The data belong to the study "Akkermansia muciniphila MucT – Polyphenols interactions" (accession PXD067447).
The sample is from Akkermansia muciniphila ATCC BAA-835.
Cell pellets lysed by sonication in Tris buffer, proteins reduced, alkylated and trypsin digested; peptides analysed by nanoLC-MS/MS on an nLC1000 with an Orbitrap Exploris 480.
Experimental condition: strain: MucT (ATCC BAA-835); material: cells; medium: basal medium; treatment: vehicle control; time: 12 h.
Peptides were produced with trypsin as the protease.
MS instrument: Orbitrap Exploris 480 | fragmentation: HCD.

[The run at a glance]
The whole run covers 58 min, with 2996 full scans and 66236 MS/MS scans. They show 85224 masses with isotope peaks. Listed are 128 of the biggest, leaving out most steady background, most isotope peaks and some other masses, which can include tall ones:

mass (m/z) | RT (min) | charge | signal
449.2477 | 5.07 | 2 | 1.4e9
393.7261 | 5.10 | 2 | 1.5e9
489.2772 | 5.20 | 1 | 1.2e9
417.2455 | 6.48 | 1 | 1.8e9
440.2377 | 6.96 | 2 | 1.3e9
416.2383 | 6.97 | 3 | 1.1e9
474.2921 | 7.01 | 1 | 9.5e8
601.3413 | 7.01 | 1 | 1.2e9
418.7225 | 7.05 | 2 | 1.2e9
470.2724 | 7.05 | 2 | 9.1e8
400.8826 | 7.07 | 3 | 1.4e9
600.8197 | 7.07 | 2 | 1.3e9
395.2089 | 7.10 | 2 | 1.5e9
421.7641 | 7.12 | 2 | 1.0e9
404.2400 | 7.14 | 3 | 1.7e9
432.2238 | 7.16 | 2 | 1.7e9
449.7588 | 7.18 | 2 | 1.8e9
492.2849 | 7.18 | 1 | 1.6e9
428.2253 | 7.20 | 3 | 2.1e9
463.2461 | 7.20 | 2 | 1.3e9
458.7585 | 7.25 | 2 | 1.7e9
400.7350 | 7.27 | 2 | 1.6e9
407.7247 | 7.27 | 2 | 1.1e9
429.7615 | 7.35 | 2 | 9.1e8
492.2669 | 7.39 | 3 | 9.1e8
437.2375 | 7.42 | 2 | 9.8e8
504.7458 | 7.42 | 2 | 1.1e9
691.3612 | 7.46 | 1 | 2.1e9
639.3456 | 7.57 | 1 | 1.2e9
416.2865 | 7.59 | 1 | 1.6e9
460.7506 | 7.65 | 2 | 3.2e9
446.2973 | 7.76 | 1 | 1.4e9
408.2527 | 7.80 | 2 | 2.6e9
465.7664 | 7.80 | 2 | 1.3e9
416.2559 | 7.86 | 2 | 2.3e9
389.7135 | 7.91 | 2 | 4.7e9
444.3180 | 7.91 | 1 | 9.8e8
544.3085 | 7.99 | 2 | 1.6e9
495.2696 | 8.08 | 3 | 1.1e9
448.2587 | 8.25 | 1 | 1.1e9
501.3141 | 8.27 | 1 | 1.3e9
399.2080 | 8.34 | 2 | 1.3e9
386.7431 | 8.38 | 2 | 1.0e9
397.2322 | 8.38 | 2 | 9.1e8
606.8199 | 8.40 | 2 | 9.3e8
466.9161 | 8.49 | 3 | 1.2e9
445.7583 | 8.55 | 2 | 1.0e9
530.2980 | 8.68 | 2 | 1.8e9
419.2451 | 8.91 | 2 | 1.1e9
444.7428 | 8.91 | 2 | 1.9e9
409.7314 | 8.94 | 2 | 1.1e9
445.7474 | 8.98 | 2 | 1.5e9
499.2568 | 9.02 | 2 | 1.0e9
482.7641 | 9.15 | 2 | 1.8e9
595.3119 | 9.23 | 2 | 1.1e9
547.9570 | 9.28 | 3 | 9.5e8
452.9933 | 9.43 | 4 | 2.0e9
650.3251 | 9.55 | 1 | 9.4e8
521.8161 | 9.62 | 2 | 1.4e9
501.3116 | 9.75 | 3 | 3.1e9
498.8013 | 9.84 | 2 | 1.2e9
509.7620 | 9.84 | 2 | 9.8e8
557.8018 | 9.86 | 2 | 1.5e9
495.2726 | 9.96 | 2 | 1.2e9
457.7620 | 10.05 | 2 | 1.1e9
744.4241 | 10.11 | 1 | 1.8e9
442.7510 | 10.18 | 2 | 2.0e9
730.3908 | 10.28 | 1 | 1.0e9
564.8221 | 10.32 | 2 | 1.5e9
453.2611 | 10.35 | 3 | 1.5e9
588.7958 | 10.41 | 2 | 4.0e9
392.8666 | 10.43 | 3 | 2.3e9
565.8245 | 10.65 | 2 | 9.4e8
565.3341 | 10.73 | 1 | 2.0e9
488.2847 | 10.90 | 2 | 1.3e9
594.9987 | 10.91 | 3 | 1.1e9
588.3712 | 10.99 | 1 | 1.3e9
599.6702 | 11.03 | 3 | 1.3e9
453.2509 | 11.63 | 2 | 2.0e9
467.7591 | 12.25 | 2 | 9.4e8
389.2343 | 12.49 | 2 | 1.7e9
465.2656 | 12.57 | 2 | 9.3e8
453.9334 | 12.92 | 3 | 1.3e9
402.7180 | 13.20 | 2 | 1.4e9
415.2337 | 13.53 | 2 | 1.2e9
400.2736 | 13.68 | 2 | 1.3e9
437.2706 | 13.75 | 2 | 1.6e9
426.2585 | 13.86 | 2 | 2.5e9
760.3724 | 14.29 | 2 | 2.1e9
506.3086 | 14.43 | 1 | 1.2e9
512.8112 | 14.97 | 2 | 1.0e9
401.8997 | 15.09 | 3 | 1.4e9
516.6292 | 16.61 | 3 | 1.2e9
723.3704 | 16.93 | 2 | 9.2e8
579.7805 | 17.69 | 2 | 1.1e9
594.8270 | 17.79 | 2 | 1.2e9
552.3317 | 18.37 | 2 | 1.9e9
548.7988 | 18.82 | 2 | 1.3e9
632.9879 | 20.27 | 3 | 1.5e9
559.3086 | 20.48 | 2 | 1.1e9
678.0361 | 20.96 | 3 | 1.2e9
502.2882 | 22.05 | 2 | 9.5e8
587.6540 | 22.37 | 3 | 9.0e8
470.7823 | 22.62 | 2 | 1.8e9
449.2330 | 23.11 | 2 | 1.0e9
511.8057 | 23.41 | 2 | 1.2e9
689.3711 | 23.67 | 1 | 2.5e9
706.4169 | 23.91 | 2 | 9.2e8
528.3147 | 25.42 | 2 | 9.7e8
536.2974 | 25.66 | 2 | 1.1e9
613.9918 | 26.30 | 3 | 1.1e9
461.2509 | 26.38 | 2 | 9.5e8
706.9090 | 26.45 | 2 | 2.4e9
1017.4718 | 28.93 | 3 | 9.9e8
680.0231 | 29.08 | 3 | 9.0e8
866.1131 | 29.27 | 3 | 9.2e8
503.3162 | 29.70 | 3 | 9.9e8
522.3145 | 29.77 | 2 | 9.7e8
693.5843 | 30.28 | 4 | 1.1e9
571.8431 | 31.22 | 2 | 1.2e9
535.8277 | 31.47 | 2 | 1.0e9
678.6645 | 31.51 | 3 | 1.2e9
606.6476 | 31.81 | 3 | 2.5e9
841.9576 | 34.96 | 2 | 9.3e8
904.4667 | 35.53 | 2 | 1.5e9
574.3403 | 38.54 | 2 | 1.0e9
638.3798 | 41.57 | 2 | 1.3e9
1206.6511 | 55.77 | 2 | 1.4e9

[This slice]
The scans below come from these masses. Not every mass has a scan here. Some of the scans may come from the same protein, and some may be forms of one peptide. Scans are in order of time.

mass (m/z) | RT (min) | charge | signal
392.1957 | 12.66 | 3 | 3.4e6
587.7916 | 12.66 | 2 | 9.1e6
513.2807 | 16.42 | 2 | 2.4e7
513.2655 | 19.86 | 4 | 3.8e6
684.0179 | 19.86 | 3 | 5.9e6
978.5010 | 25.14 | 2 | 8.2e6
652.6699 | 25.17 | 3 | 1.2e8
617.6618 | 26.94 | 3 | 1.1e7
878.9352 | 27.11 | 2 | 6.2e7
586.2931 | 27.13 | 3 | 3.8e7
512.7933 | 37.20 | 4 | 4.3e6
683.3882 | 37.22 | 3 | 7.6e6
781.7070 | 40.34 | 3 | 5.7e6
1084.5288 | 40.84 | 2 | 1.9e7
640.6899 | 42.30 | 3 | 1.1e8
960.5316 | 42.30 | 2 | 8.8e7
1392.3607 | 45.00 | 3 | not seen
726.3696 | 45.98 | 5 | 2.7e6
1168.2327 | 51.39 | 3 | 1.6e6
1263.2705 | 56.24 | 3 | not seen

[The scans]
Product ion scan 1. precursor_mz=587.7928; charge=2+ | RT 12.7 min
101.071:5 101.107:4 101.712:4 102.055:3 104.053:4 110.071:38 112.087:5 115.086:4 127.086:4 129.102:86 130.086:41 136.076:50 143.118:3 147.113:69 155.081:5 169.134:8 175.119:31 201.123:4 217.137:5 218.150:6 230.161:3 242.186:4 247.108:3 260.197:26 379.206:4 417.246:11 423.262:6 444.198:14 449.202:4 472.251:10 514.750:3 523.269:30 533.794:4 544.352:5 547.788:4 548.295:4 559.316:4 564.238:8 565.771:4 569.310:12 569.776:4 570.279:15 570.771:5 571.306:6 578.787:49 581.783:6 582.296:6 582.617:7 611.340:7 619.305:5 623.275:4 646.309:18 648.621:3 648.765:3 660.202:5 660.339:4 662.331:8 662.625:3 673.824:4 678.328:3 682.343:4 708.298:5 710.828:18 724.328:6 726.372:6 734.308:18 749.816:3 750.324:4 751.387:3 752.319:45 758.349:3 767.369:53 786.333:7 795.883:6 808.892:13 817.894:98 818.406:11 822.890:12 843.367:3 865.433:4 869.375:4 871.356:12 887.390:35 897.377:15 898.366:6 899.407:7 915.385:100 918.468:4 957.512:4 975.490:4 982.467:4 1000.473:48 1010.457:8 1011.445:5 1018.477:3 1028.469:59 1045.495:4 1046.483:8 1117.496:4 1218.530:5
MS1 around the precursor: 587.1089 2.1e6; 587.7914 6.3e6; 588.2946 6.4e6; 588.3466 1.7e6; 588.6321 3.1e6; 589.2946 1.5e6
Best hit: EYRDSTYLK
Match probability: 99%
Ion assignments: {"b(7)+": 915.39, "y(1)-H2O+": 129.10, "y(1)+": 147.11, "b(8)+": 1028.47, "imm. Y": 136.08, "precursor-H2O++": 578.79, "a(8)+": 1000.47, "b(6)+": 752.32, "y(1)-NH3+": 130.09, "a(7)+": 887.39, "y(8)++": 523.27, "y(2)+": 260.20, "b(6)-H2O+": 734.31, "b(7)-H2O+": 897.38, "b(8)-H2O+": 1010.46, "b(4)+": 564.24, "y(5)+": 611.34, "y(6)+": 726.37, "b(7)-NH3+": 898.37, "y(3)+": 423.26, "a(6)+": 724.33, "imm. R-NH3": 112.09, "b(8)-NH3+": 1011.45, "imm. K": 101.11, "y(2)-H2O+": 242.19, "a(1)+": 102.06}

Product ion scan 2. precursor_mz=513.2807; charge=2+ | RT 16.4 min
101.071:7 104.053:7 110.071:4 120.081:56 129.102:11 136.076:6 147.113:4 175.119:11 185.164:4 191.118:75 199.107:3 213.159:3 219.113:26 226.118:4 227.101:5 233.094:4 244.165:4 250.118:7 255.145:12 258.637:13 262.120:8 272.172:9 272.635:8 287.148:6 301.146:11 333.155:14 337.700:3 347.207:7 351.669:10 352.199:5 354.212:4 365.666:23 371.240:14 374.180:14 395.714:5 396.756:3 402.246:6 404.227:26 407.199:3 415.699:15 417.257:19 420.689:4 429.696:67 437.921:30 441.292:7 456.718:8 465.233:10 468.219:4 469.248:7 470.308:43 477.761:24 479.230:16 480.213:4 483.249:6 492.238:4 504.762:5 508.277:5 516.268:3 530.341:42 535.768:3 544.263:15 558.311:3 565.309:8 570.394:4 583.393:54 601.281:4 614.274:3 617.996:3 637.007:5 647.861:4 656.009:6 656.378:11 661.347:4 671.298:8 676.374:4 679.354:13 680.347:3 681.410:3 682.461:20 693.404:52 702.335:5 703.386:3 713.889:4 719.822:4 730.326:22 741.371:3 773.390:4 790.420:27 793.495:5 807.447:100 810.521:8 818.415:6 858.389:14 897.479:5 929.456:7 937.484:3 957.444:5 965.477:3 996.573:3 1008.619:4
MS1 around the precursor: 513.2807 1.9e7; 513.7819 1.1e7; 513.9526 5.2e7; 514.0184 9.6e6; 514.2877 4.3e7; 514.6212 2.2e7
Best hit: AFNYLNRK
Match probability: 99%
Ion assignments: {"y(6)+": 807.45, "a(2)+": 191.12, "imm. F": 120.08, "y(5)+": 693.40, "y(4)+": 530.34, "y(6)-NH3+": 790.42, "b(2)+": 219.11, "y(6)++": 404.23, "y(7)++": 477.76, "y(3)+": 417.26, "b(3)+": 333.16, "y(1)-H2O+": 129.10, "int FN": 262.12, "y(7)-NH3++": 469.25, "y(5)++": 347.21, "imm. Y": 136.08, "y(6)-NH3++": 395.71, "precursor-NH3++": 504.76, "y(1)+": 147.11, "y(5)-NH3+": 676.37, "y(7)-NH3+": 937.48}
Likely interfering peptide: SRYHGEQVLVVPR, 3+, precursor 513.95. Ions: y(1)+ 175.12, y(2)+ 272.17, y(3)+ 371.24, y(4)+ 470.31, b(4)+ 544.26, y(5)+ 583.39, b(5)+ 601.28, y(6)+ 682.46, b(6)+ 730.33, y(7)+ 810.52, b(7)+ 858.39

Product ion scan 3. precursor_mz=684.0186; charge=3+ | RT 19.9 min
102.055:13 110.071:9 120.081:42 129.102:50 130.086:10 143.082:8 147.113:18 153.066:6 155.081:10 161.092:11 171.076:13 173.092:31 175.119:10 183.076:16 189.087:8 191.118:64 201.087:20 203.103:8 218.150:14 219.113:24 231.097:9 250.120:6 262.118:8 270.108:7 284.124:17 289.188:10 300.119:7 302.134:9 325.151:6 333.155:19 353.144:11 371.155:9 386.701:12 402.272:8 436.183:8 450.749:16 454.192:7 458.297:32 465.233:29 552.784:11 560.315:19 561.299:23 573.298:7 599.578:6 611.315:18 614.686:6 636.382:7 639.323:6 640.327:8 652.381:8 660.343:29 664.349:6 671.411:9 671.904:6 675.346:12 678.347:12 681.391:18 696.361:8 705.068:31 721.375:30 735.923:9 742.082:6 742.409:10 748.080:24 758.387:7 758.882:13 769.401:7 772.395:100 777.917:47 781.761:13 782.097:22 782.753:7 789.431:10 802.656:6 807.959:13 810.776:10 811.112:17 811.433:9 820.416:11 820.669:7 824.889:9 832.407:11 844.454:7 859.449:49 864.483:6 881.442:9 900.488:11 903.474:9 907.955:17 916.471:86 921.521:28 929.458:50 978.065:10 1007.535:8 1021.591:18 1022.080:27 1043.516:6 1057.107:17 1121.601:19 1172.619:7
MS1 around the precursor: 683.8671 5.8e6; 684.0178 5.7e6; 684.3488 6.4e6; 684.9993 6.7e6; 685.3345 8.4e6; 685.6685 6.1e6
Against scan 2, this peptide measures about 1024.49 Da heavier. The peaks in common include scan 2's b(2)+, b(3)+ and y(1)+. Shifted by that mass, divided by the ion's charge: scan 2's y(5)++ to 859.45 (y(15)++ here), y(6)++ to 916.47 (y(16)++ here).
Best hit: AFNYLNRKNPGDEELAAK
Match probability: 99%
Ion assignments: {"y(16)++": 916.47, "a(2)+": 191.12, "y(1)-H2O+": 129.10, "y(9)+": 929.46, "y(15)++": 859.45, "y(14)++": 777.92, "imm. F": 120.08, "y(13)++": 721.38, "y(9)++": 465.23, "y(17)+++": 660.34, "b(2)+": 219.11, "b(9)++": 561.30, "b(3)+": 333.16, "b(9)+": 1121.60, "y(16)+++": 611.32, "y(1)+": 147.11, "b(16)-H2O++": 907.96, "y(2)+": 218.15, "imm. E": 102.06, "precursor-NH3+++": 678.35, "y(8)+": 832.41, "b(9)-NH3++": 552.78, "y(3)+": 289.19, "y(1)-NH3+": 130.09, "b(15)++": 881.44, "b(14)++": 824.89, "b(8)+": 1007.54, "y(4)+": 402.27, "int PGD": 270.11, "y(14)-NH3++": 769.40, "y(15)+++": 573.30, "y(10)+": 1043.52, "y(12)++": 664.35}
Likely interfering peptide: EATSTEASINIARPYVKKPDTVANR, 4+, precursor 683.62. Ions: y(1)+ 175.12, b(2)+ 201.09, b(3)+ 302.13, y(5)+ 560.32, y(6)+ 675.35, y(7)+ 772.40, y(8)+ 900.49

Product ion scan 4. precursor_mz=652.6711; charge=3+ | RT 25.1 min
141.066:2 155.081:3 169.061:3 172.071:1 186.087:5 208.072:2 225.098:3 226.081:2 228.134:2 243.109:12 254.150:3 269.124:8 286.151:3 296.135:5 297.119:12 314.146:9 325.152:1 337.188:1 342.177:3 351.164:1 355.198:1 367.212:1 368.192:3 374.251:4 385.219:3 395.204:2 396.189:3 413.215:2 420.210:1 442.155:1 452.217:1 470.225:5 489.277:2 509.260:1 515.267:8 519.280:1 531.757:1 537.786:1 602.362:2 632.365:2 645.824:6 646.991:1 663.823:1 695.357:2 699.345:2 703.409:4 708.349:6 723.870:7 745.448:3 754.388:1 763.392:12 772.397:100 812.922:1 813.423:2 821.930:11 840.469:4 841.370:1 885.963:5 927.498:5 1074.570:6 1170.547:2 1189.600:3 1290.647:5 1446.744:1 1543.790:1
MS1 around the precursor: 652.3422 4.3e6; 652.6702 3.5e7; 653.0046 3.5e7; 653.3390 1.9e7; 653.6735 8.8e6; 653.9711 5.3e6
Best hit: ANGAVPGVTDFSHTLDRAK
Match probability: 99%
Ion assignments: {"y(14)++": 772.40, "b(4)-NH3+": 297.12, "y(14)-H2O++": 763.39, "b(3)+": 243.11, "y(15)++": 821.93, "b(4)+": 314.15, "y(13)++": 723.87, "y(9)+": 1074.57, "y(11)++": 645.82, "int PGVTD": 470.23, "b(4)-H2O+": 296.14, "y(8)+": 927.50, "y(11)+": 1290.65, "b(2)+": 186.09, "y(17)++": 885.96, "y(3)+": 374.25, "y(6)+": 703.41, "y(7)+": 840.47, "b(5)-NH3+": 396.19, "int VPG": 254.15, "int PG": 155.08, "y(10)+": 1189.60, "a(4)+": 286.15, "int NGAV": 342.18, "b(2)-NH3+": 169.06, "a(5)+": 385.22, "b(3)-H2O+": 225.10, "y(12)++": 695.36, "b(5)+": 413.22, "b(5)-H2O+": 395.20, "y(5)+": 602.36, "b(3)-NH3+": 226.08, "y(4)+": 489.28, "int GAV": 228.13, "y(15)-NH3++": 813.42, "y(9)++": 537.79, "y(14)+": 1543.79, "y(13)+": 1446.74, "int PGVT": 355.20, "int NG": 172.07, "precursor-NH3+++": 646.99, "y(15)-H2O++": 812.92}

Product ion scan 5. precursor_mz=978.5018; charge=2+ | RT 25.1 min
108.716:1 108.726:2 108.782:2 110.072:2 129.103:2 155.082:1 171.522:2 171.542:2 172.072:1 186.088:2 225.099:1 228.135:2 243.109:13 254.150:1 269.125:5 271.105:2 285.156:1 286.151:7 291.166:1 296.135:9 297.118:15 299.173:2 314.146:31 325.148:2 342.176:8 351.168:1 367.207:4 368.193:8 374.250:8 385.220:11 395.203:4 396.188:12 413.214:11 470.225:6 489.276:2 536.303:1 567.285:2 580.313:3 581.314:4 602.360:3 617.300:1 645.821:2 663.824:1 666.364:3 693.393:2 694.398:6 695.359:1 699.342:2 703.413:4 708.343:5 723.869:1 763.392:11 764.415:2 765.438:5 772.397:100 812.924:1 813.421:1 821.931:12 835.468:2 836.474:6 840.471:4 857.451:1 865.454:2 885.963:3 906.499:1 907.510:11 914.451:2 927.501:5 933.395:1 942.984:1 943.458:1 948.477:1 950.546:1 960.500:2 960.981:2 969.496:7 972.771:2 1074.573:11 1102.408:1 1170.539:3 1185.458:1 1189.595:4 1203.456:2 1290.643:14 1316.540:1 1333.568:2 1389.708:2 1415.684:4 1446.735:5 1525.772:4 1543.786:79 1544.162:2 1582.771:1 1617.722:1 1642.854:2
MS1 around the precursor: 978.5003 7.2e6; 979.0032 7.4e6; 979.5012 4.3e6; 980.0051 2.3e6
The same neutral mass as scan 4, in a different charge state and at about the same time. The peaks in common include scan 4's y(11)++, y(12)++, y(13)+, y(13)++, y(14)+, y(14)++, y(15)++ and y(17)++.
Best hit: ANGAVPGVTDFSHTLDRAK
Match probability: 99%
Ion assignments: {"y(14)++": 772.40, "y(14)+": 1543.79, "b(4)+": 314.15, "b(4)-NH3+": 297.12, "y(11)+": 1290.64, "b(3)+": 243.11, "y(15)++": 821.93, "b(5)-NH3+": 396.19, "a(5)+": 385.22, "y(9)+": 1074.57, "b(5)+": 413.21, "y(14)-H2O++": 763.39, "b(4)-H2O+": 296.14, "int NGAV": 342.18, "y(3)+": 374.25, "a(4)+": 286.15, "precursor-H2O++": 969.50, "int PGVTD": 470.23, "y(8)+": 927.50, "y(13)+": 1446.74, "b(5)-H2O+": 395.20, "y(10)+": 1189.60, "y(7)+": 840.47, "y(6)+": 703.41, "y(14)-H2O+": 1525.77, "b(8)+": 666.36, "y(17)++": 885.96, "y(5)+": 602.36, "b(2)+": 186.09, "int GAV": 228.14, "y(4)+": 489.28, "y(11)++": 645.82, "y(1)-H2O+": 129.10, "b(7)+": 567.29, "imm. H": 110.07, "y(15)+": 1642.85, "y(12)+": 1389.71, "y(12)++": 695.36, "y(13)++": 723.87, "y(16)++": 857.45, "y(15)-NH3++": 813.42, "b(3)-H2O+": 225.10, "int PG": 155.08, "y(15)-H2O++": 812.92, "int VPG": 254.15, "y(18)++": 942.98, "int NG": 172.07}

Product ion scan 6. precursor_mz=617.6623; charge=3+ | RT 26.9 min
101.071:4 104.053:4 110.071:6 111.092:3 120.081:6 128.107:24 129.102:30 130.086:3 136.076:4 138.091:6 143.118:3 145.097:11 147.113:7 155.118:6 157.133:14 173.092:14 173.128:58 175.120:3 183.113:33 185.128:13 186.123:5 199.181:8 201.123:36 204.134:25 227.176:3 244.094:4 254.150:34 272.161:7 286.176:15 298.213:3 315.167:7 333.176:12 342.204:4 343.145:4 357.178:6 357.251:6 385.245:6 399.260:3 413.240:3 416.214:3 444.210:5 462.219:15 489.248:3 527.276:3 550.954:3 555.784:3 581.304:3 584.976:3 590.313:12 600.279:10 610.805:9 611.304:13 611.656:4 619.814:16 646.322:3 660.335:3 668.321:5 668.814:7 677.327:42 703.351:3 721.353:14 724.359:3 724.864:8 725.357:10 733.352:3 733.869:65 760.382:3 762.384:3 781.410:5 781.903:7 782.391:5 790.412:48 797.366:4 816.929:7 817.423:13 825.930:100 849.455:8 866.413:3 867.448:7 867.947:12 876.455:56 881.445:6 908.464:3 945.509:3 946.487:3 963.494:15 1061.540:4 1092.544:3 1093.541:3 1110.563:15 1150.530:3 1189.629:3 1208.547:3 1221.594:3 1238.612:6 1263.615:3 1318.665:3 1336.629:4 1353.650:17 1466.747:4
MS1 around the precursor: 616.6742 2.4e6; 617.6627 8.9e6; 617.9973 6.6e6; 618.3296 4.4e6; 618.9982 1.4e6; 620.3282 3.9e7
Best hit: VTALIDQFNKMKEEGK
Match probability: 99%
Ion assignments: {"y(14)++": 825.93, "y(12)++": 733.87, "a(2)+": 173.13, "y(15)++": 876.46, "y(13)++": 790.41, "y(11)++": 677.33, "b(2)+": 201.12, "b(3)-H2O+": 254.15, "b(2)-H2O+": 183.11, "y(1)-H2O+": 129.10, "y(2)+": 204.13, "y(11)+": 1353.65, "y(10)++": 619.81, "y(9)+": 1110.56, "y(8)+": 963.49, "y(4)+": 462.22, "int TAL": 286.18, "y(6)+": 721.35, "int AL-CO": 157.13, "int TA": 173.09, "int AL": 185.13, "y(14)-NH3++": 817.42, "y(10)-NH3++": 611.30, "y(3)+": 333.18, "y(15)-NH3++": 867.95, "y(5)+": 590.31, "int TA-CO": 145.10, "y(12)-NH3++": 725.36, "y(10)-H2O++": 610.81, "int LI-CO": 199.18, "y(7)+": 849.46, "y(12)-H2O++": 724.86, "y(3)-H2O+": 315.17, "y(1)+": 147.11, "y(15)-H2O++": 867.45, "b(3)+": 272.16, "y(11)-NH3++": 668.81, "y(14)-H2O++": 816.93, "y(13)-NH3++": 781.90, "imm. F": 120.08, "b(4)+": 385.25, "a(4)+": 357.25, "y(10)+": 1238.61, "int IDQ": 357.18, "y(4)-H2O+": 444.21, "y(13)-H2O++": 781.41, "y(11)-H2O++": 668.32, "y(2)-H2O+": 186.12, "imm. M": 104.05, "imm. Q": 101.07, "int DQ": 244.09, "y(11)-NH3+": 1336.63, "int LID": 342.20, "precursor-H2O+++": 611.66, "y(1)-NH3+": 130.09, "y(10)-NH3+": 1221.59, "y(9)++": 555.78, "int ALID": 413.24, "int LI": 227.18, "y(13)+++": 527.28, "y(9)-NH3+": 1093.54, "int TALI": 399.26, "y(6)-H2O+": 703.35, "int ALI": 298.21, "y(14)+++": 550.95, "y(9)-H2O+": 1092.54}

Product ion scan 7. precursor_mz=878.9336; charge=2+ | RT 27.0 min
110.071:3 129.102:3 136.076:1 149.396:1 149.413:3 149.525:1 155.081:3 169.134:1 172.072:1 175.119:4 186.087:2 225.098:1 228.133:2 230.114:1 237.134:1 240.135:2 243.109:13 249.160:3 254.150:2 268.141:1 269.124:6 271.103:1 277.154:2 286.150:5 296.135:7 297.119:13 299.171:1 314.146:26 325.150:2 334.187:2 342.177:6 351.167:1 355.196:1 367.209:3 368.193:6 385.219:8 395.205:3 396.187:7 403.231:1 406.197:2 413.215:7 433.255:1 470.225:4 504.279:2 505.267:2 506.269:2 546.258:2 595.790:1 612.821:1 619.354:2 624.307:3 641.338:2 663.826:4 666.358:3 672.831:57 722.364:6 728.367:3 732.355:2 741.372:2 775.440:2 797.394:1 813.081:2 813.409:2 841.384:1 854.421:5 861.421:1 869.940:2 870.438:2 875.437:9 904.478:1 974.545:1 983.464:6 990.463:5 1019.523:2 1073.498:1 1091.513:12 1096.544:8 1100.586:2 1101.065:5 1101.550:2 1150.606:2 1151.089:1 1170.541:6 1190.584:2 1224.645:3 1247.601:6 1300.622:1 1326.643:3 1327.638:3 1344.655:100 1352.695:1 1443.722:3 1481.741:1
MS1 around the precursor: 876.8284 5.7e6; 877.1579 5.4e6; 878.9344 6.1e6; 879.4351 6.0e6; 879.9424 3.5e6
Relative to scan 5, this peptide measures about 199.14 Da lighter. Recurring here: scan 5's b(2)+, b(3)+, b(4)+, b(5)+ and b(8)+. Shifted by that mass: that scan's y(3)+ to 175.12 (y(1)+ here), y(5)+ to 403.23 (y(3)+ here), y(6)+ to 504.28 (y(4)+ here), y(7)+ to 641.34 (y(5)+ here), y(8)+ to 728.37 (y(6)+ here).
Best hit: ANGAVPGVTDFSHTLDR
Match probability: 99%
Ion assignments: {"y(12)+": 1344.66, "y(12)++": 672.83, "b(4)+": 314.15, "b(3)+": 243.11, "b(4)-NH3+": 297.12, "y(9)+": 1091.51, "y(7)+": 875.44, "y(3)-H2O+": 385.22, "b(4)-H2O+": 296.14, "b(5)-NH3+": 396.19, "b(5)+": 413.22, "y(13)++": 722.36, "int NGAV": 342.18, "y(11)+": 1247.60, "a(4)+": 286.15, "y(8)+": 990.46, "y(12)-H2O++": 663.83, "y(1)+": 175.12, "int PGVTD": 470.23, "y(13)+": 1443.72, "y(6)+": 728.37, "imm. H": 110.07, "b(8)+": 666.36, "y(12)-NH3+": 1327.64, "y(11)++": 624.31, "y(12)-H2O+": 1326.64, "b(5)-H2O+": 395.21, "int PG": 155.08, "int VPG": 254.15, "y(5)+": 641.34, "int GAV": 228.13, "y(10)+": 1190.58, "y(4)+": 504.28, "b(2)+": 186.09, "y(9)++": 546.26, "b(3)-H2O+": 225.10, "y(10)++": 595.79, "y(3)+": 403.23, "int PGVT": 355.20, "int NG": 172.07, "y(9)-H2O+": 1073.50}

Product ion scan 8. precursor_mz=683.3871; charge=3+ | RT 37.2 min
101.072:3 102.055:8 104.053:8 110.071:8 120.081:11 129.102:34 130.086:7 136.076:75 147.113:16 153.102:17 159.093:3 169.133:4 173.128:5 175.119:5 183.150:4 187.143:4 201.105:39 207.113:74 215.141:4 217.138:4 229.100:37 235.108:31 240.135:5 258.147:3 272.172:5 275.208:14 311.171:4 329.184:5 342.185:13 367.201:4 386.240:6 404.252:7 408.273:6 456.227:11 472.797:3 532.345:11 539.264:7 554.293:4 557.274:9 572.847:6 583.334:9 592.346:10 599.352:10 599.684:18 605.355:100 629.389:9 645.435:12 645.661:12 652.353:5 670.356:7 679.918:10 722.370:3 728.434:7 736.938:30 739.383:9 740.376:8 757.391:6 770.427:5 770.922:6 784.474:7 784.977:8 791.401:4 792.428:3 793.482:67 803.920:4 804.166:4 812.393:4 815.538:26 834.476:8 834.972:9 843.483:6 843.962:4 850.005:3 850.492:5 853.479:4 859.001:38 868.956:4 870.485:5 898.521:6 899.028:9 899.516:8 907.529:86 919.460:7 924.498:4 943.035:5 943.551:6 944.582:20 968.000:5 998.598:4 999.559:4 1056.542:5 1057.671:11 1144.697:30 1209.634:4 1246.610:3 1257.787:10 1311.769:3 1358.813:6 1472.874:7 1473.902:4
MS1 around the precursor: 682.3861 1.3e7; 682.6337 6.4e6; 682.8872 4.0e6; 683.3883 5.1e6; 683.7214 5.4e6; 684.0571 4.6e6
Best hit: YAPMLNTLSLEGLLKEKK
Match probability: 99%
Ion assignments: {"y(16)+++": 605.36, "y(16)++": 907.53, "imm. Y": 136.08, "a(2)+": 207.11, "y(14)++": 793.48, "int PM-CO": 201.11, "y(15)++": 859.00, "int PM": 229.10, "y(1)-H2O+": 129.10, "b(2)+": 235.11, "y(13)++": 736.94, "y(10)+": 1144.70, "y(7)+": 815.54, "y(8)+": 944.58, "y(1)+": 147.11, "y(2)+": 275.21, "int PML": 342.19, "y(5)+": 645.44, "int PMLN": 456.23, "y(4)+": 532.35, "y(9)+": 1057.67, "y(11)+": 1257.79, "y(12)++": 679.92, "y(11)++": 629.39, "int PMLNT": 557.27, "y(16)-H2O++ M+1": 899.03, "y(14)-NH3++": 784.98, "imm. E": 102.06, "imm. M": 104.05, "y(3)+": 404.25, "y(13)+": 1472.87, "y(1)-NH3+": 130.09, "y(13)-NH3++": 728.43, "y(14)-H2O++": 784.47, "y(16)-H2O++": 898.52, "y(3)-H2O+": 386.24, "y(10)++": 572.85, "y(7)++": 408.27, "y(12)+": 1358.81, "int LNT": 329.18, "int KE-H2O": 240.14, "y(17)++": 943.04, "y(15)-NH3++": 850.49, "int TL-CO": 187.14, "int LNT-H2O": 311.17, "int TL": 215.14, "y(15)-H2O++": 850.01, "y(8)++": 472.80, "int KE": 258.15}

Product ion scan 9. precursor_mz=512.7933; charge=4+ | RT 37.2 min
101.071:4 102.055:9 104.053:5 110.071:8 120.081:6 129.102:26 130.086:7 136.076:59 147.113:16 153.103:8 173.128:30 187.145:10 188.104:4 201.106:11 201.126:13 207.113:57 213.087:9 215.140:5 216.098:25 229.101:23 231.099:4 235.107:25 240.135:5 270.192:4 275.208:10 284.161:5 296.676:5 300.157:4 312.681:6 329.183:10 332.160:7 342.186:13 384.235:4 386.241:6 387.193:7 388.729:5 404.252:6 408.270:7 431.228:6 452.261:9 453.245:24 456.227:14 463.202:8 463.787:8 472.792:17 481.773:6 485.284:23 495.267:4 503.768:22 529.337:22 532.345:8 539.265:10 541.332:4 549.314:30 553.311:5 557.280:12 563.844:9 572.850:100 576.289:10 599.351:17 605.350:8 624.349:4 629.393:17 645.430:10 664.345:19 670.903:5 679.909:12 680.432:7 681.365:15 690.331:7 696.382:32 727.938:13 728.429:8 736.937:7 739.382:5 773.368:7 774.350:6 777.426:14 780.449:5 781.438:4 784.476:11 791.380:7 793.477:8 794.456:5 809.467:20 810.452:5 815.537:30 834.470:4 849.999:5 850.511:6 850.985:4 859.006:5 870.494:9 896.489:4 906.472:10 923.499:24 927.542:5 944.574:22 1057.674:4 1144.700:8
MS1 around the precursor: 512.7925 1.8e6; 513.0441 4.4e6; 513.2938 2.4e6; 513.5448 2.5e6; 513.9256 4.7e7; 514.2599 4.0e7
The same neutral mass as scan 8, at another charge and at about the same time. The peaks in common include scan 8's y(10)+, y(10)++, y(11)++, y(12)++, y(13)++, y(14)++, y(15)++ and y(16)+++.
Best hit: YAPMLNTLSLEGLLKEKK
Match probability: 99%
Ion assignments: {"y(10)++": 572.85, "imm. Y": 136.08, "a(2)+": 207.11, "y(7)+": 815.54, "y(1)-H2O+": 129.10, "b(2)+": 235.11, "int PM": 229.10, "y(8)+": 944.57, "y(9)++": 529.34, "y(8)++": 472.79, "y(11)++": 629.39, "y(1)+": 147.11, "int PMLN": 456.23, "y(13)-H2O++": 727.94, "int PML": 342.19, "y(12)++": 679.91, "int PMLNT": 557.28, "y(14)-H2O++": 784.48, "int PM-CO": 201.11, "b(5)+": 576.29, "int TL-CO": 187.15, "y(2)+": 275.21, "y(5)+": 645.43, "y(10)-H2O++": 563.84, "imm. E": 102.06, "y(8)-H2O++": 463.79, "y(10)+": 1144.70, "b(4)+": 463.20, "y(4)+": 532.35, "y(16)+++": 605.35, "y(13)-NH3++": 728.43, "y(14)++": 793.48, "b(7)-H2O+": 773.37, "b(3)+": 332.16, "b(7)+": 791.38, "b(6)+": 690.33, "y(13)++": 736.94, "y(1)-NH3+": 130.09, "y(7)++": 408.27, "y(3)-H2O+": 386.24, "y(3)+": 404.25, "b(7)-NH3+": 774.35, "int TL": 215.14, "y(15)-H2O++": 850.00, "y(15)++": 859.01, "imm. M": 104.05, "y(8)-NH3+": 927.54, "y(12)-H2O++": 670.90, "y(9)+": 1057.67, "int LEG": 300.16}
Likely interfering peptide: TNLFGAVFR, 2+, precursor 512.78. Ions: b(2)+ 216.10, b(3)+ 329.18, y(5)+ 549.31, y(6)+ 696.38, y(7)+ 809.47

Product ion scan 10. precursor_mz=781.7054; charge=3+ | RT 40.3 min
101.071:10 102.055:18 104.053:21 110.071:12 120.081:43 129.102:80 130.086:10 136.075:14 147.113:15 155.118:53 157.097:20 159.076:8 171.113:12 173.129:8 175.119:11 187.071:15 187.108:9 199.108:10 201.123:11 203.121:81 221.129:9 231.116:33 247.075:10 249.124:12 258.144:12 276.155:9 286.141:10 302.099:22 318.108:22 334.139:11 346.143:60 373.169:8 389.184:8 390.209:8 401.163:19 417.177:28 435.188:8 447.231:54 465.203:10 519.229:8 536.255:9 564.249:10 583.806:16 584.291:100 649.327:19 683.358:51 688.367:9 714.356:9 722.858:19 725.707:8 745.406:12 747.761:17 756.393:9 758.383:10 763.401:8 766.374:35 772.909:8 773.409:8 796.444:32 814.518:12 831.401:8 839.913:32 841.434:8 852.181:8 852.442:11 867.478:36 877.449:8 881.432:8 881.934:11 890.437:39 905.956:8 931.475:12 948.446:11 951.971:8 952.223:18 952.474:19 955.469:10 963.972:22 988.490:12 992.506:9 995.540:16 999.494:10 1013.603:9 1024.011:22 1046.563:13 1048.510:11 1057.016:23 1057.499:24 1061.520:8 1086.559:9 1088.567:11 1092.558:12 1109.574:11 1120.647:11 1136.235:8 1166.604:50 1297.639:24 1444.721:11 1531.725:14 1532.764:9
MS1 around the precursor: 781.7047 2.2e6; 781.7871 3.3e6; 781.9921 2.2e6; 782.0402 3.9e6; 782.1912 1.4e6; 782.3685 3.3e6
Best hit: VMDAFTFSFMGNQALVHGSQR
Match probability: 99%
Ion assignments: {"y(5)+": 584.29, "a(2)+": 203.12, "b(3)+": 346.14, "y(4)+": 447.23, "y(6)+": 683.36, "y(11)+": 1166.60, "imm. F": 120.08, "y(16)++": 890.44, "y(8)+": 867.48, "y(14)++": 766.37, "b(2)+": 231.12, "y(7)+": 796.44, "y(15)++": 839.91, "b(4)+": 417.18, "y(12)+": 1297.64, "y(17)++": 963.97, "imm. M": 104.05, "y(12)++": 649.33, "y(13)++": 722.86, "y(11)++": 583.81, "y(9)+": 995.54, "int DA": 187.07, "y(14)+": 1531.73, "imm. H": 110.07, "y(10)-NH3+": 1092.56, "int FT": 249.12, "y(16)-H2O++ M+1": 881.93, "y(1)+": 175.12, "int DAF": 334.14, "y(13)+": 1444.72, "y(10)+": 1109.57, "int MD": 247.08, "imm. Q": 101.07, "b(5)+": 564.25, "y(18)++": 999.49, "int FT-CO": 221.13, "y(13)-NH3++": 714.36, "a(5)+": 536.26, "y(3)+": 390.21, "int DAFT": 435.19, "y(15)-NH3++": 831.40, "a(4)+": 389.18, "int DA-CO": 159.08, "y(16)-H2O++": 881.43}

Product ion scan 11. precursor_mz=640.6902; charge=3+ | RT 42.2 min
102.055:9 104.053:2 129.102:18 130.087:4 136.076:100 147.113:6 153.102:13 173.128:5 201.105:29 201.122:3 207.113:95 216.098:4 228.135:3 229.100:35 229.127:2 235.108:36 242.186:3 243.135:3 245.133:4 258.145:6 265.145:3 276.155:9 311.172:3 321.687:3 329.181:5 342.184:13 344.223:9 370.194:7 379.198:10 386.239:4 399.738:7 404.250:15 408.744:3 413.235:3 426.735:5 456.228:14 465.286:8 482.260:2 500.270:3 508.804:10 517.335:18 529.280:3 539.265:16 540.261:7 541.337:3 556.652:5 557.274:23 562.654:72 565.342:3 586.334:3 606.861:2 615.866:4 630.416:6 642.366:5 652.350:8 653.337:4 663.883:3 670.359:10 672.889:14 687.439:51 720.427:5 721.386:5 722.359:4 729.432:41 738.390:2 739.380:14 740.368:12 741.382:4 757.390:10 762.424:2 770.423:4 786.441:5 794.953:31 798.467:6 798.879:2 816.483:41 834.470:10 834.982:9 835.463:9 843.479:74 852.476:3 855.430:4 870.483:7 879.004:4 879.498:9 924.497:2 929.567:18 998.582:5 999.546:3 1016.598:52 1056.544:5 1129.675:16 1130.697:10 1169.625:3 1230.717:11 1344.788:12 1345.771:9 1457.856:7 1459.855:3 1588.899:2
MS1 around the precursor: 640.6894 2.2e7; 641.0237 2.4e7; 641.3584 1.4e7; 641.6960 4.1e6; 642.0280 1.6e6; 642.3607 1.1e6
Against scan 8, the neutral mass is about 128.09 Da lighter. The peaks in common include scan 8's b(2)+ and y(1)+. Shifted by that mass, divided by the ion's charge: scan 8's y(3)+ to 276.16 (y(2)+ here), y(4)+ to 404.25 (y(3)+ here), y(5)+ to 517.34 (y(4)+ here), y(7)+ to 687.44 (y(6)+ here), y(7)++ to 344.22 (y(6)++ here).
Best hit: YAPMLNTLSLEGLLKEK
Match probability: 99%
Ion assignments: {"imm. Y": 136.08, "a(2)+": 207.11, "y(15)++": 843.48, "y(15)+++": 562.65, "y(9)+": 1016.60, "y(6)+": 687.44, "y(13)++": 729.43, "y(7)+": 816.48, "b(2)+": 235.11, "int PM": 229.10, "y(14)++": 794.95, "int PM-CO": 201.11, "int PMLNT": 557.27, "y(1)-H2O+": 129.10, "y(8)+": 929.57, "y(4)+": 517.34, "y(10)+": 1129.68, "y(3)+": 404.25, "int PMLN": 456.23, "y(12)++": 672.89, "int PML": 342.18, "y(9)++": 508.80, "y(15)-H2O++": 834.47, "int PMLNTL": 670.36, "y(2)+": 276.16, "imm. E": 102.06, "y(6)++": 344.22, "y(8)++": 465.29, "y(13)+": 1457.86, "y(16)-NH3++": 870.48, "y(7)-H2O++": 399.74, "y(1)+": 147.11, "y(5)+": 630.42, "y(2)-H2O+": 258.15, "y(7)-H2O+": 798.47, "int LNT": 329.18, "int LS-CO": 173.13, "y(14)-NH3++": 786.44, "y(13)-H2O++": 720.43, "y(9)-H2O+": 998.58, "y(11)++": 615.87, "y(16)++": 879.00, "y(3)-H2O+": 386.24, "int NT": 216.10, "int ML": 245.13, "y(1)-NH3+": 130.09, "int LNT-H2O": 311.17, "y(7)++": 408.74, "int LK": 242.19, "y(16)+++": 586.33, "int LN": 228.14, "y(12)-H2O++": 663.88, "int LE": 243.14, "y(10)++": 565.34, "int LS": 201.12, "y(14)+": 1588.90, "y(11)-H2O++": 606.86, "imm. M": 104.05}

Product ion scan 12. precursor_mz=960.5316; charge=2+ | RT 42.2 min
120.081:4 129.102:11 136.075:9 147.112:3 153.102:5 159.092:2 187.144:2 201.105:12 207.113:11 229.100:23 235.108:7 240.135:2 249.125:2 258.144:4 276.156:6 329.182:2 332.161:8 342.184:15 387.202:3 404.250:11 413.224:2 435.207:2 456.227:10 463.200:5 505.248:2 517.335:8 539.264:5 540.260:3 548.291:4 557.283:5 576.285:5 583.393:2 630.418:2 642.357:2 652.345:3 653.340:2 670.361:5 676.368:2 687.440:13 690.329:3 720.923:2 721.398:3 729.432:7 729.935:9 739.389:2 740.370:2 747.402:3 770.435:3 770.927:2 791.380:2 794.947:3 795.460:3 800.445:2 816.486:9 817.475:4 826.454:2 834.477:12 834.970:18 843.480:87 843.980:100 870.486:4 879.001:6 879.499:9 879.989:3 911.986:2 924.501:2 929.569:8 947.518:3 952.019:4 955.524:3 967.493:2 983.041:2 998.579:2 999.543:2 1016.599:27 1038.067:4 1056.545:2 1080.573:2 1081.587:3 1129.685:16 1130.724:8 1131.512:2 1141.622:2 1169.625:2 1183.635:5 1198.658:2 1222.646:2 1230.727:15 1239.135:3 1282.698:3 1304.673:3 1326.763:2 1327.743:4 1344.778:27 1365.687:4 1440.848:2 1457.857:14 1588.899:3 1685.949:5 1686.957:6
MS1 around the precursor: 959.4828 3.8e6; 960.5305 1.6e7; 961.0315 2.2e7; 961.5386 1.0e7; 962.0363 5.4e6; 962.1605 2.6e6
The same neutral mass as scan 11, at another charge and at about the same time. The peaks in common include scan 11's y(9)+, y(10)+, y(13)+, y(13)++, y(14)+, y(14)++, y(15)++ and y(16)++.
Best hit: YAPMLNTLSLEGLLKEK
Match probability: 99%
Ion assignments: {"y(15)++ M+1": 843.98, "y(15)++": 843.48, "y(12)+": 1344.78, "y(9)+": 1016.60, "int PM": 229.10, "y(15)-NH3++": 834.97, "y(10)+": 1129.69, "y(11)+": 1230.73, "int PML": 342.18, "y(13)+": 1457.86, "y(6)+": 687.44, "int PM-CO": 201.11, "y(15)-H2O++": 834.48, "y(1)-H2O+": 129.10, "a(2)+": 207.11, "y(3)+": 404.25, "int PMLN": 456.23, "imm. Y": 136.08, "y(16)++ M+1": 879.50, "y(13)++ M+1": 729.94, "y(7)+": 816.49, "b(3)+": 332.16, "y(4)+": 517.34, "y(8)+": 929.57, "b(2)+": 235.11, "y(13)++": 729.43, "y(16)++": 879.00, "y(2)+": 276.16, "y(15)+ M+1": 1686.96, "b(5)+": 576.29, "b(4)+": 463.20, "int PMLNTL": 670.36, "y(15)+": 1685.95, "y(12)-NH3+": 1327.74, "y(2)-H2O+": 258.14, "y(16)-NH3++": 870.49, "a(5)+": 548.29, "precursor-NH3++": 952.02, "y(14)++": 794.95, "y(14)+": 1588.90, "y(1)+": 147.11, "b(6)+": 690.33, "a(4)+": 435.21, "y(12)-H2O+": 1326.76, "y(5)+": 630.42, "int APML": 413.22, "b(7)+": 791.38, "int LNT": 329.18, "y(9)-H2O+": 998.58, "y(13)-NH3++": 720.92}

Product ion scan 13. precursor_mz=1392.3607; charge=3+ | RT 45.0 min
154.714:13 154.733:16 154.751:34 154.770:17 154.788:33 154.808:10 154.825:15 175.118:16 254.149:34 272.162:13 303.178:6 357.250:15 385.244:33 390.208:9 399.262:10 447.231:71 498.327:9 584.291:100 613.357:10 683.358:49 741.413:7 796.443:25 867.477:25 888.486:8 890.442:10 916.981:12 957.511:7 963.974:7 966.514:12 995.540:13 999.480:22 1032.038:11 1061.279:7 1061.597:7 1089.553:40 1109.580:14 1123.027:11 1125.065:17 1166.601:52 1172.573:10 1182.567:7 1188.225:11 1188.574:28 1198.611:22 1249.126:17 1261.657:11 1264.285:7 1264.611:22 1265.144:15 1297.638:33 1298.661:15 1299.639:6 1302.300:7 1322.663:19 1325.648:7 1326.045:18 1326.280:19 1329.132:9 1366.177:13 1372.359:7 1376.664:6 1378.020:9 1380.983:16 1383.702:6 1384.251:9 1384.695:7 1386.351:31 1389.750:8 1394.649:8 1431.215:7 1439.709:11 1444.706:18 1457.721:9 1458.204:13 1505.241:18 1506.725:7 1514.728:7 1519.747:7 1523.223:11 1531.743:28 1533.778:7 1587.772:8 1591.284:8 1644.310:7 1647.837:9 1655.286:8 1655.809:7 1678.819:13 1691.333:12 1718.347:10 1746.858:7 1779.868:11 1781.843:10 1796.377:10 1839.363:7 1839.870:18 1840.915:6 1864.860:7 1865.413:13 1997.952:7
Against scan 10, this peptide measures about 1831.97 Da heavier. Recurring here: scan 10's y(10)+, y(11)+, y(12)+, y(13)+, y(14)+, y(16)++, y(17)++ and y(18)++.
Best hit: VTALIDQFNKMKEEGKVMDAFTFSFMGNQALVHGSQR
Match probability: 99%
Ion assignments: {"y(5)+": 584.29, "y(4)+": 447.23, "y(11)+": 1166.60, "y(6)+": 683.36, "b(19)++": 1089.55, "b(3)-H2O+": 254.15, "y(12)+": 1297.64, "b(4)+": 385.24, "precursor-H2O+++": 1386.35, "y(14)+": 1531.74, "y(8)+": 867.48, "y(7)+": 796.44, "b(21)++": 1198.61, "y(18)++": 999.48, "y(23)++": 1264.61, "b(23)++": 1322.66, "y(32)++ M+1": 1839.87, "b(26)++": 1505.24, "y(13)+": 1444.71, "b(22)++": 1249.13, "b(20)++": 1125.07, "y(1)+": 175.12, "a(4)+": 357.25, "y(10)+": 1109.58, "y(9)+": 995.54, "b(3)+": 272.16, "b(24)++": 1366.18, "y(15)+": 1678.82, "b(17)++": 966.51, "b(16)++": 916.98, "b(11)+": 1261.66, "y(16)+": 1779.87, "b(25)++": 1439.71, "b(18)++": 1032.04, "y(27)++": 1523.22, "b(6)+": 613.36, "int TALI": 399.26, "y(31)++": 1781.84, "y(16)++": 890.44, "b(32)++": 1796.38, "b(5)+": 498.33, "y(3)+": 390.21, "y(24)++": 1329.13, "y(26)++": 1457.72, "b(14)+": 1647.84, "b(12)+": 1389.75, "b(8)+": 888.49, "b(7)+": 741.41, "y(35)+++": 1325.65, "y(29)++": 1644.31, "y(17)++": 963.97, "y(32)++": 1839.36, "b(17)-H2O++": 957.51, "y(18)+": 1997.95, "b(25)-NH3++": 1431.22, "y(14)-NH3+": 1514.73, "b(31)++": 1746.86, "y(2)+": 303.18}

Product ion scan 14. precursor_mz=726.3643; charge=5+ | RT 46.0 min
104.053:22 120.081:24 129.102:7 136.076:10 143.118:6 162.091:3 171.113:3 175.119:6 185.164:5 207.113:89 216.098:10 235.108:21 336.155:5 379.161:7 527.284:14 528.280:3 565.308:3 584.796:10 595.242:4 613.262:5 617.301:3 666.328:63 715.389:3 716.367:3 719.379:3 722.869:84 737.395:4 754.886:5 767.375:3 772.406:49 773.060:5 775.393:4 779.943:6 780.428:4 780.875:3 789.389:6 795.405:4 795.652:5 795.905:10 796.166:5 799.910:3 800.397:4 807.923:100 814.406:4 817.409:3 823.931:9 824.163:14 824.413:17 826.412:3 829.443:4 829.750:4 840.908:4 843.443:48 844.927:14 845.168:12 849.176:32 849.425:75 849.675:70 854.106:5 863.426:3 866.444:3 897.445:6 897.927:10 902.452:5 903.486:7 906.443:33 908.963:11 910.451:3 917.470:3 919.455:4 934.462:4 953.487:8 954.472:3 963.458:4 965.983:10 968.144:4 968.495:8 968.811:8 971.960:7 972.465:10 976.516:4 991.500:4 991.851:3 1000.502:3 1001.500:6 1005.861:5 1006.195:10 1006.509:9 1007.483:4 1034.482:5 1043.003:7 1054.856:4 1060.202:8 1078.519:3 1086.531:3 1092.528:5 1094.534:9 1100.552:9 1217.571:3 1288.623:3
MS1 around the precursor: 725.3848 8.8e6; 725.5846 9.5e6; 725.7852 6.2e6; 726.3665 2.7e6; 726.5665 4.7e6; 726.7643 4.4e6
Best hit: SFTNYIARFPDKGEANMAAVLYDRAFNYLNR
Match probability: 99%
Ion assignments: {"y(13)++": 807.92, "a(2)+": 207.11, "y(11)++": 722.87, "b(15)++": 849.43, "y(10)++": 666.33, "y(12)++": 772.41, "y(14)++": 843.44, "b(16)++": 906.44, "imm. F": 120.08, "imm. M": 104.05, "b(2)+": 235.11, "y(8)++": 527.28, "y(15)++": 908.96, "imm. Y": 136.08, "b(17)++ M+1": 972.47, "b(16)-NH3++": 897.93, "y(9)++": 584.80, "int TN": 216.10, "y(16)++": 965.98, "b(9)+": 1100.55, "y(19)++": 1094.53, "b(8)+": 953.49, "y(27)+++": 1060.20, "int TNY": 379.16, "b(17)++": 971.96, "b(19)++": 1043.00, "y(17)++": 1001.50, "y(1)+": 175.12, "int AV-CO": 143.12, "b(19)-NH3++": 1034.48, "b(3)+": 336.16, "b(20)++": 1092.53, "b(5)+": 613.26, "b(15)-NH3++": 840.91, "y(25)+++": 968.14, "b(17)-NH3++": 963.46, "b(18)++": 1007.48, "y(4)+": 565.31, "int AV": 171.11, "y(6)+": 826.41}

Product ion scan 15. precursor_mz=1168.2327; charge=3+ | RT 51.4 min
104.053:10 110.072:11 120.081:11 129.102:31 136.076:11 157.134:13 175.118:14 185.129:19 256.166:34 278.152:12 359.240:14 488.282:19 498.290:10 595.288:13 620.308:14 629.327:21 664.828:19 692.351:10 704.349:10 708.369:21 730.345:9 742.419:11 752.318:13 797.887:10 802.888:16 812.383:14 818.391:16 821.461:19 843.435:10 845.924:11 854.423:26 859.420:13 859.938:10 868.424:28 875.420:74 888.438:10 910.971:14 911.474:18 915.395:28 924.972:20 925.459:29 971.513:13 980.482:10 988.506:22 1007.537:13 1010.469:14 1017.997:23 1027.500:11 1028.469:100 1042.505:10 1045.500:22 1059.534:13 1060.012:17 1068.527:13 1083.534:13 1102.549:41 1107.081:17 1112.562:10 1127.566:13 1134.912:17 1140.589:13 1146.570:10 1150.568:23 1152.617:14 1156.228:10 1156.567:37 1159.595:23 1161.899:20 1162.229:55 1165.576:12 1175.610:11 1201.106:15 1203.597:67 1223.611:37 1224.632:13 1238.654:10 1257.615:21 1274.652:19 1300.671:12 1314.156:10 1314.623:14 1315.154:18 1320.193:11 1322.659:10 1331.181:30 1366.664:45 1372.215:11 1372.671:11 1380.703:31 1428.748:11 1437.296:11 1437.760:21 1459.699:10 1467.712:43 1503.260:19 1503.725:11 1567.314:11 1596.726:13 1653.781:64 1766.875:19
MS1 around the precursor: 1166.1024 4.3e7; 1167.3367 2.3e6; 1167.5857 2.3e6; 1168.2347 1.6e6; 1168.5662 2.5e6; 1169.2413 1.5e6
Best hit: EYRDSTYLKTAMYLLGETYTNLGNTDEAIR picked at isotope +1
Match probability: 99%
Ion assignments: {"b(8)+": 1028.47, "y(8)+": 875.42, "y(11)+": 1203.60, "y(15)+": 1653.78, "precursor-NH3+++": 1162.23, "y(12)+": 1366.66, "y(13)+": 1467.71, "y(10)+": 1102.55, "b(9)+": 1156.57, "b(14)++": 868.42, "b(7)+": 915.40, "b(17)++": 1018.00, "y(9)+": 988.51, "b(10)+": 1257.62, "b(15)++": 924.97, "precursor-H2O+++": 1161.90, "b(11)++": 664.83, "y(16)+": 1766.88, "int AI": 185.13, "y(4)+": 488.28, "b(18)-NH3++": 1060.01, "y(7)+": 818.39, "b(13)-H2O++": 802.89, "y(3)+": 359.24, "y(1)+": 175.12, "b(8)-H2O+": 1010.47, "b(10)-H2O++": 620.31, "int AI-CO": 157.13, "b(18)++": 1068.53, "b(14)-H2O++": 859.42, "b(18)-H2O++": 1059.53, "y(14)+": 1596.73, "b(6)+": 752.32, "imm. Y": 136.08, "b(22)++": 1314.16, "b(12)+": 1459.70, "imm. M": 104.05, "y(6)+": 704.35, "b(12)++": 730.35}

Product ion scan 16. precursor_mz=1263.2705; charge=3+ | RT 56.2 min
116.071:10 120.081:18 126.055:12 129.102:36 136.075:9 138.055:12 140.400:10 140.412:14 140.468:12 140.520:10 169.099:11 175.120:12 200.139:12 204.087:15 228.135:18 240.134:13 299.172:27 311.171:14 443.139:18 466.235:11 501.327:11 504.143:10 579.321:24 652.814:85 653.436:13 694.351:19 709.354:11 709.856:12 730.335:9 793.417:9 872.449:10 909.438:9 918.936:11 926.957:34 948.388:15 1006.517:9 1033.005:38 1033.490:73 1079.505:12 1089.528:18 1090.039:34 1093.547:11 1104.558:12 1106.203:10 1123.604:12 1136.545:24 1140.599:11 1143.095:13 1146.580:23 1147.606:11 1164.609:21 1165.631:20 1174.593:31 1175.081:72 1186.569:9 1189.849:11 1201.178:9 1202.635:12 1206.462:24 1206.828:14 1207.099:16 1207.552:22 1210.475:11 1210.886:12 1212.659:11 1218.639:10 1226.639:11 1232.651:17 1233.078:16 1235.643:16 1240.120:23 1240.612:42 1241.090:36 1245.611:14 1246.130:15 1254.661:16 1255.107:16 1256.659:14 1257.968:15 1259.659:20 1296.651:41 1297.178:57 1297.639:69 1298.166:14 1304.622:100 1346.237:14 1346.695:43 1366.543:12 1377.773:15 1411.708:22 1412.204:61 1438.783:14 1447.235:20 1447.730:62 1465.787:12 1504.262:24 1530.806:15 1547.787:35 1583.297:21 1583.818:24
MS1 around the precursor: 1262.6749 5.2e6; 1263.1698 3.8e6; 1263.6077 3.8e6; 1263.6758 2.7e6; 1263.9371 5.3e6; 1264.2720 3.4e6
Best hit: ESEDYASLAMVLMGLLPDQSGVMADANYSLDRLGR
Match probability: 90%
Ion assignments: {"y(27)++ M+1": 1447.73, "y(26)++ M+1": 1412.20, "y(23)++ M+1": 1240.61, "y(24)++": 1296.65, "y(19)++": 1033.01, "y(20)++ M+1": 1090.04, "y(17)++": 926.96, "y(22)++": 1174.59, "y(23)++": 1240.12, "y(26)++": 1411.71, "y(10)+": 1164.61, "y(27)++": 1447.24, "y(20)++": 1089.53, "b(4)-H2O+": 443.14, "b(9)-H2O+": 948.39, "y(1)+": 175.12, "y(4)+": 501.33, "y(10)-NH3+": 1147.61, "imm. Y": 136.08}

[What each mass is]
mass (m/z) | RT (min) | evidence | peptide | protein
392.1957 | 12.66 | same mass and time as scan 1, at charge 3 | EYRDSTYLK | Tetratricopeptide TPR_2 repeat protein (B2UP12)
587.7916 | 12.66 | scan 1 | EYRDSTYLK | Tetratricopeptide TPR_2 repeat protein (B2UP12)
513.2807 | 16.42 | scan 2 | AFNYLNRK | Tetratricopeptide TPR_2 repeat protein (B2UP12)
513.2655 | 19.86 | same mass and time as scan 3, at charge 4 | AFNYLNRKNPGDEELAAK | Tetratricopeptide TPR_2 repeat protein (B2UP12)
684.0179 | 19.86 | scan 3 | AFNYLNRKNPGDEELAAK | Tetratricopeptide TPR_2 repeat protein (B2UP12)
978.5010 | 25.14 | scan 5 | ANGAVPGVTDFSHTLDRAK | Tetratricopeptide TPR_2 repeat protein (B2UP12)
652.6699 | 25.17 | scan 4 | ANGAVPGVTDFSHTLDRAK | Tetratricopeptide TPR_2 repeat protein (B2UP12)
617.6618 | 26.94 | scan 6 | VTALIDQFNKMKEEGK | Tetratricopeptide TPR_2 repeat protein (B2UP12)
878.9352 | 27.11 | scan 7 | ANGAVPGVTDFSHTLDR | Tetratricopeptide TPR_2 repeat protein (B2UP12)
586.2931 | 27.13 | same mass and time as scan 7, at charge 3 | ANGAVPGVTDFSHTLDR | Tetratricopeptide TPR_2 repeat protein (B2UP12)
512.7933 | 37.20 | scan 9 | YAPMLNTLSLEGLLKEKK | Tetratricopeptide TPR_2 repeat protein (B2UP12)
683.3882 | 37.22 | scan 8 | YAPMLNTLSLEGLLKEKK | Tetratricopeptide TPR_2 repeat protein (B2UP12)
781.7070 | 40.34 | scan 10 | VMDAFTFSFMGNQALVHGSQR | Tetratricopeptide TPR_2 repeat protein (B2UP12)
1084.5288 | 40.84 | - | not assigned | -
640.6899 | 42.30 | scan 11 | YAPMLNTLSLEGLLKEK | Tetratricopeptide TPR_2 repeat protein (B2UP12)
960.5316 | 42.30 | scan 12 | YAPMLNTLSLEGLLKEK | Tetratricopeptide TPR_2 repeat protein (B2UP12)
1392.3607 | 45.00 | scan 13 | VTALIDQFNKMKEEGKVMDAFTFSFMGNQALVHGSQR | Tetratricopeptide TPR_2 repeat protein (B2UP12)
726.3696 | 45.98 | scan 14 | SFTNYIARFPDKGEANMAAVLYDRAFNYLNR | Tetratricopeptide TPR_2 repeat protein (B2UP12)
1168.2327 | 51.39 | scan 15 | EYRDSTYLKTAMYLLGETYTNLGNTDEAIR picked at isotope +1 | Tetratricopeptide TPR_2 repeat protein (B2UP12)
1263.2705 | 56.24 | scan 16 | ESEDYASLAMVLMGLLPDQSGVMADANYSLDRLGR | Tetratricopeptide TPR_2 repeat protein (B2UP12)

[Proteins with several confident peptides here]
- Scans 1, 2, 3, 4, 5, 6, 7, 8, 9, 10, 11, 12, 13, 14, 15 and 16: 13 peptides of Tetratricopeptide TPR_2 repeat protein (Amuc_0544, B2UP12). These scans cover residues 267-357, 412-429 and 488-559 of its 1077 residues.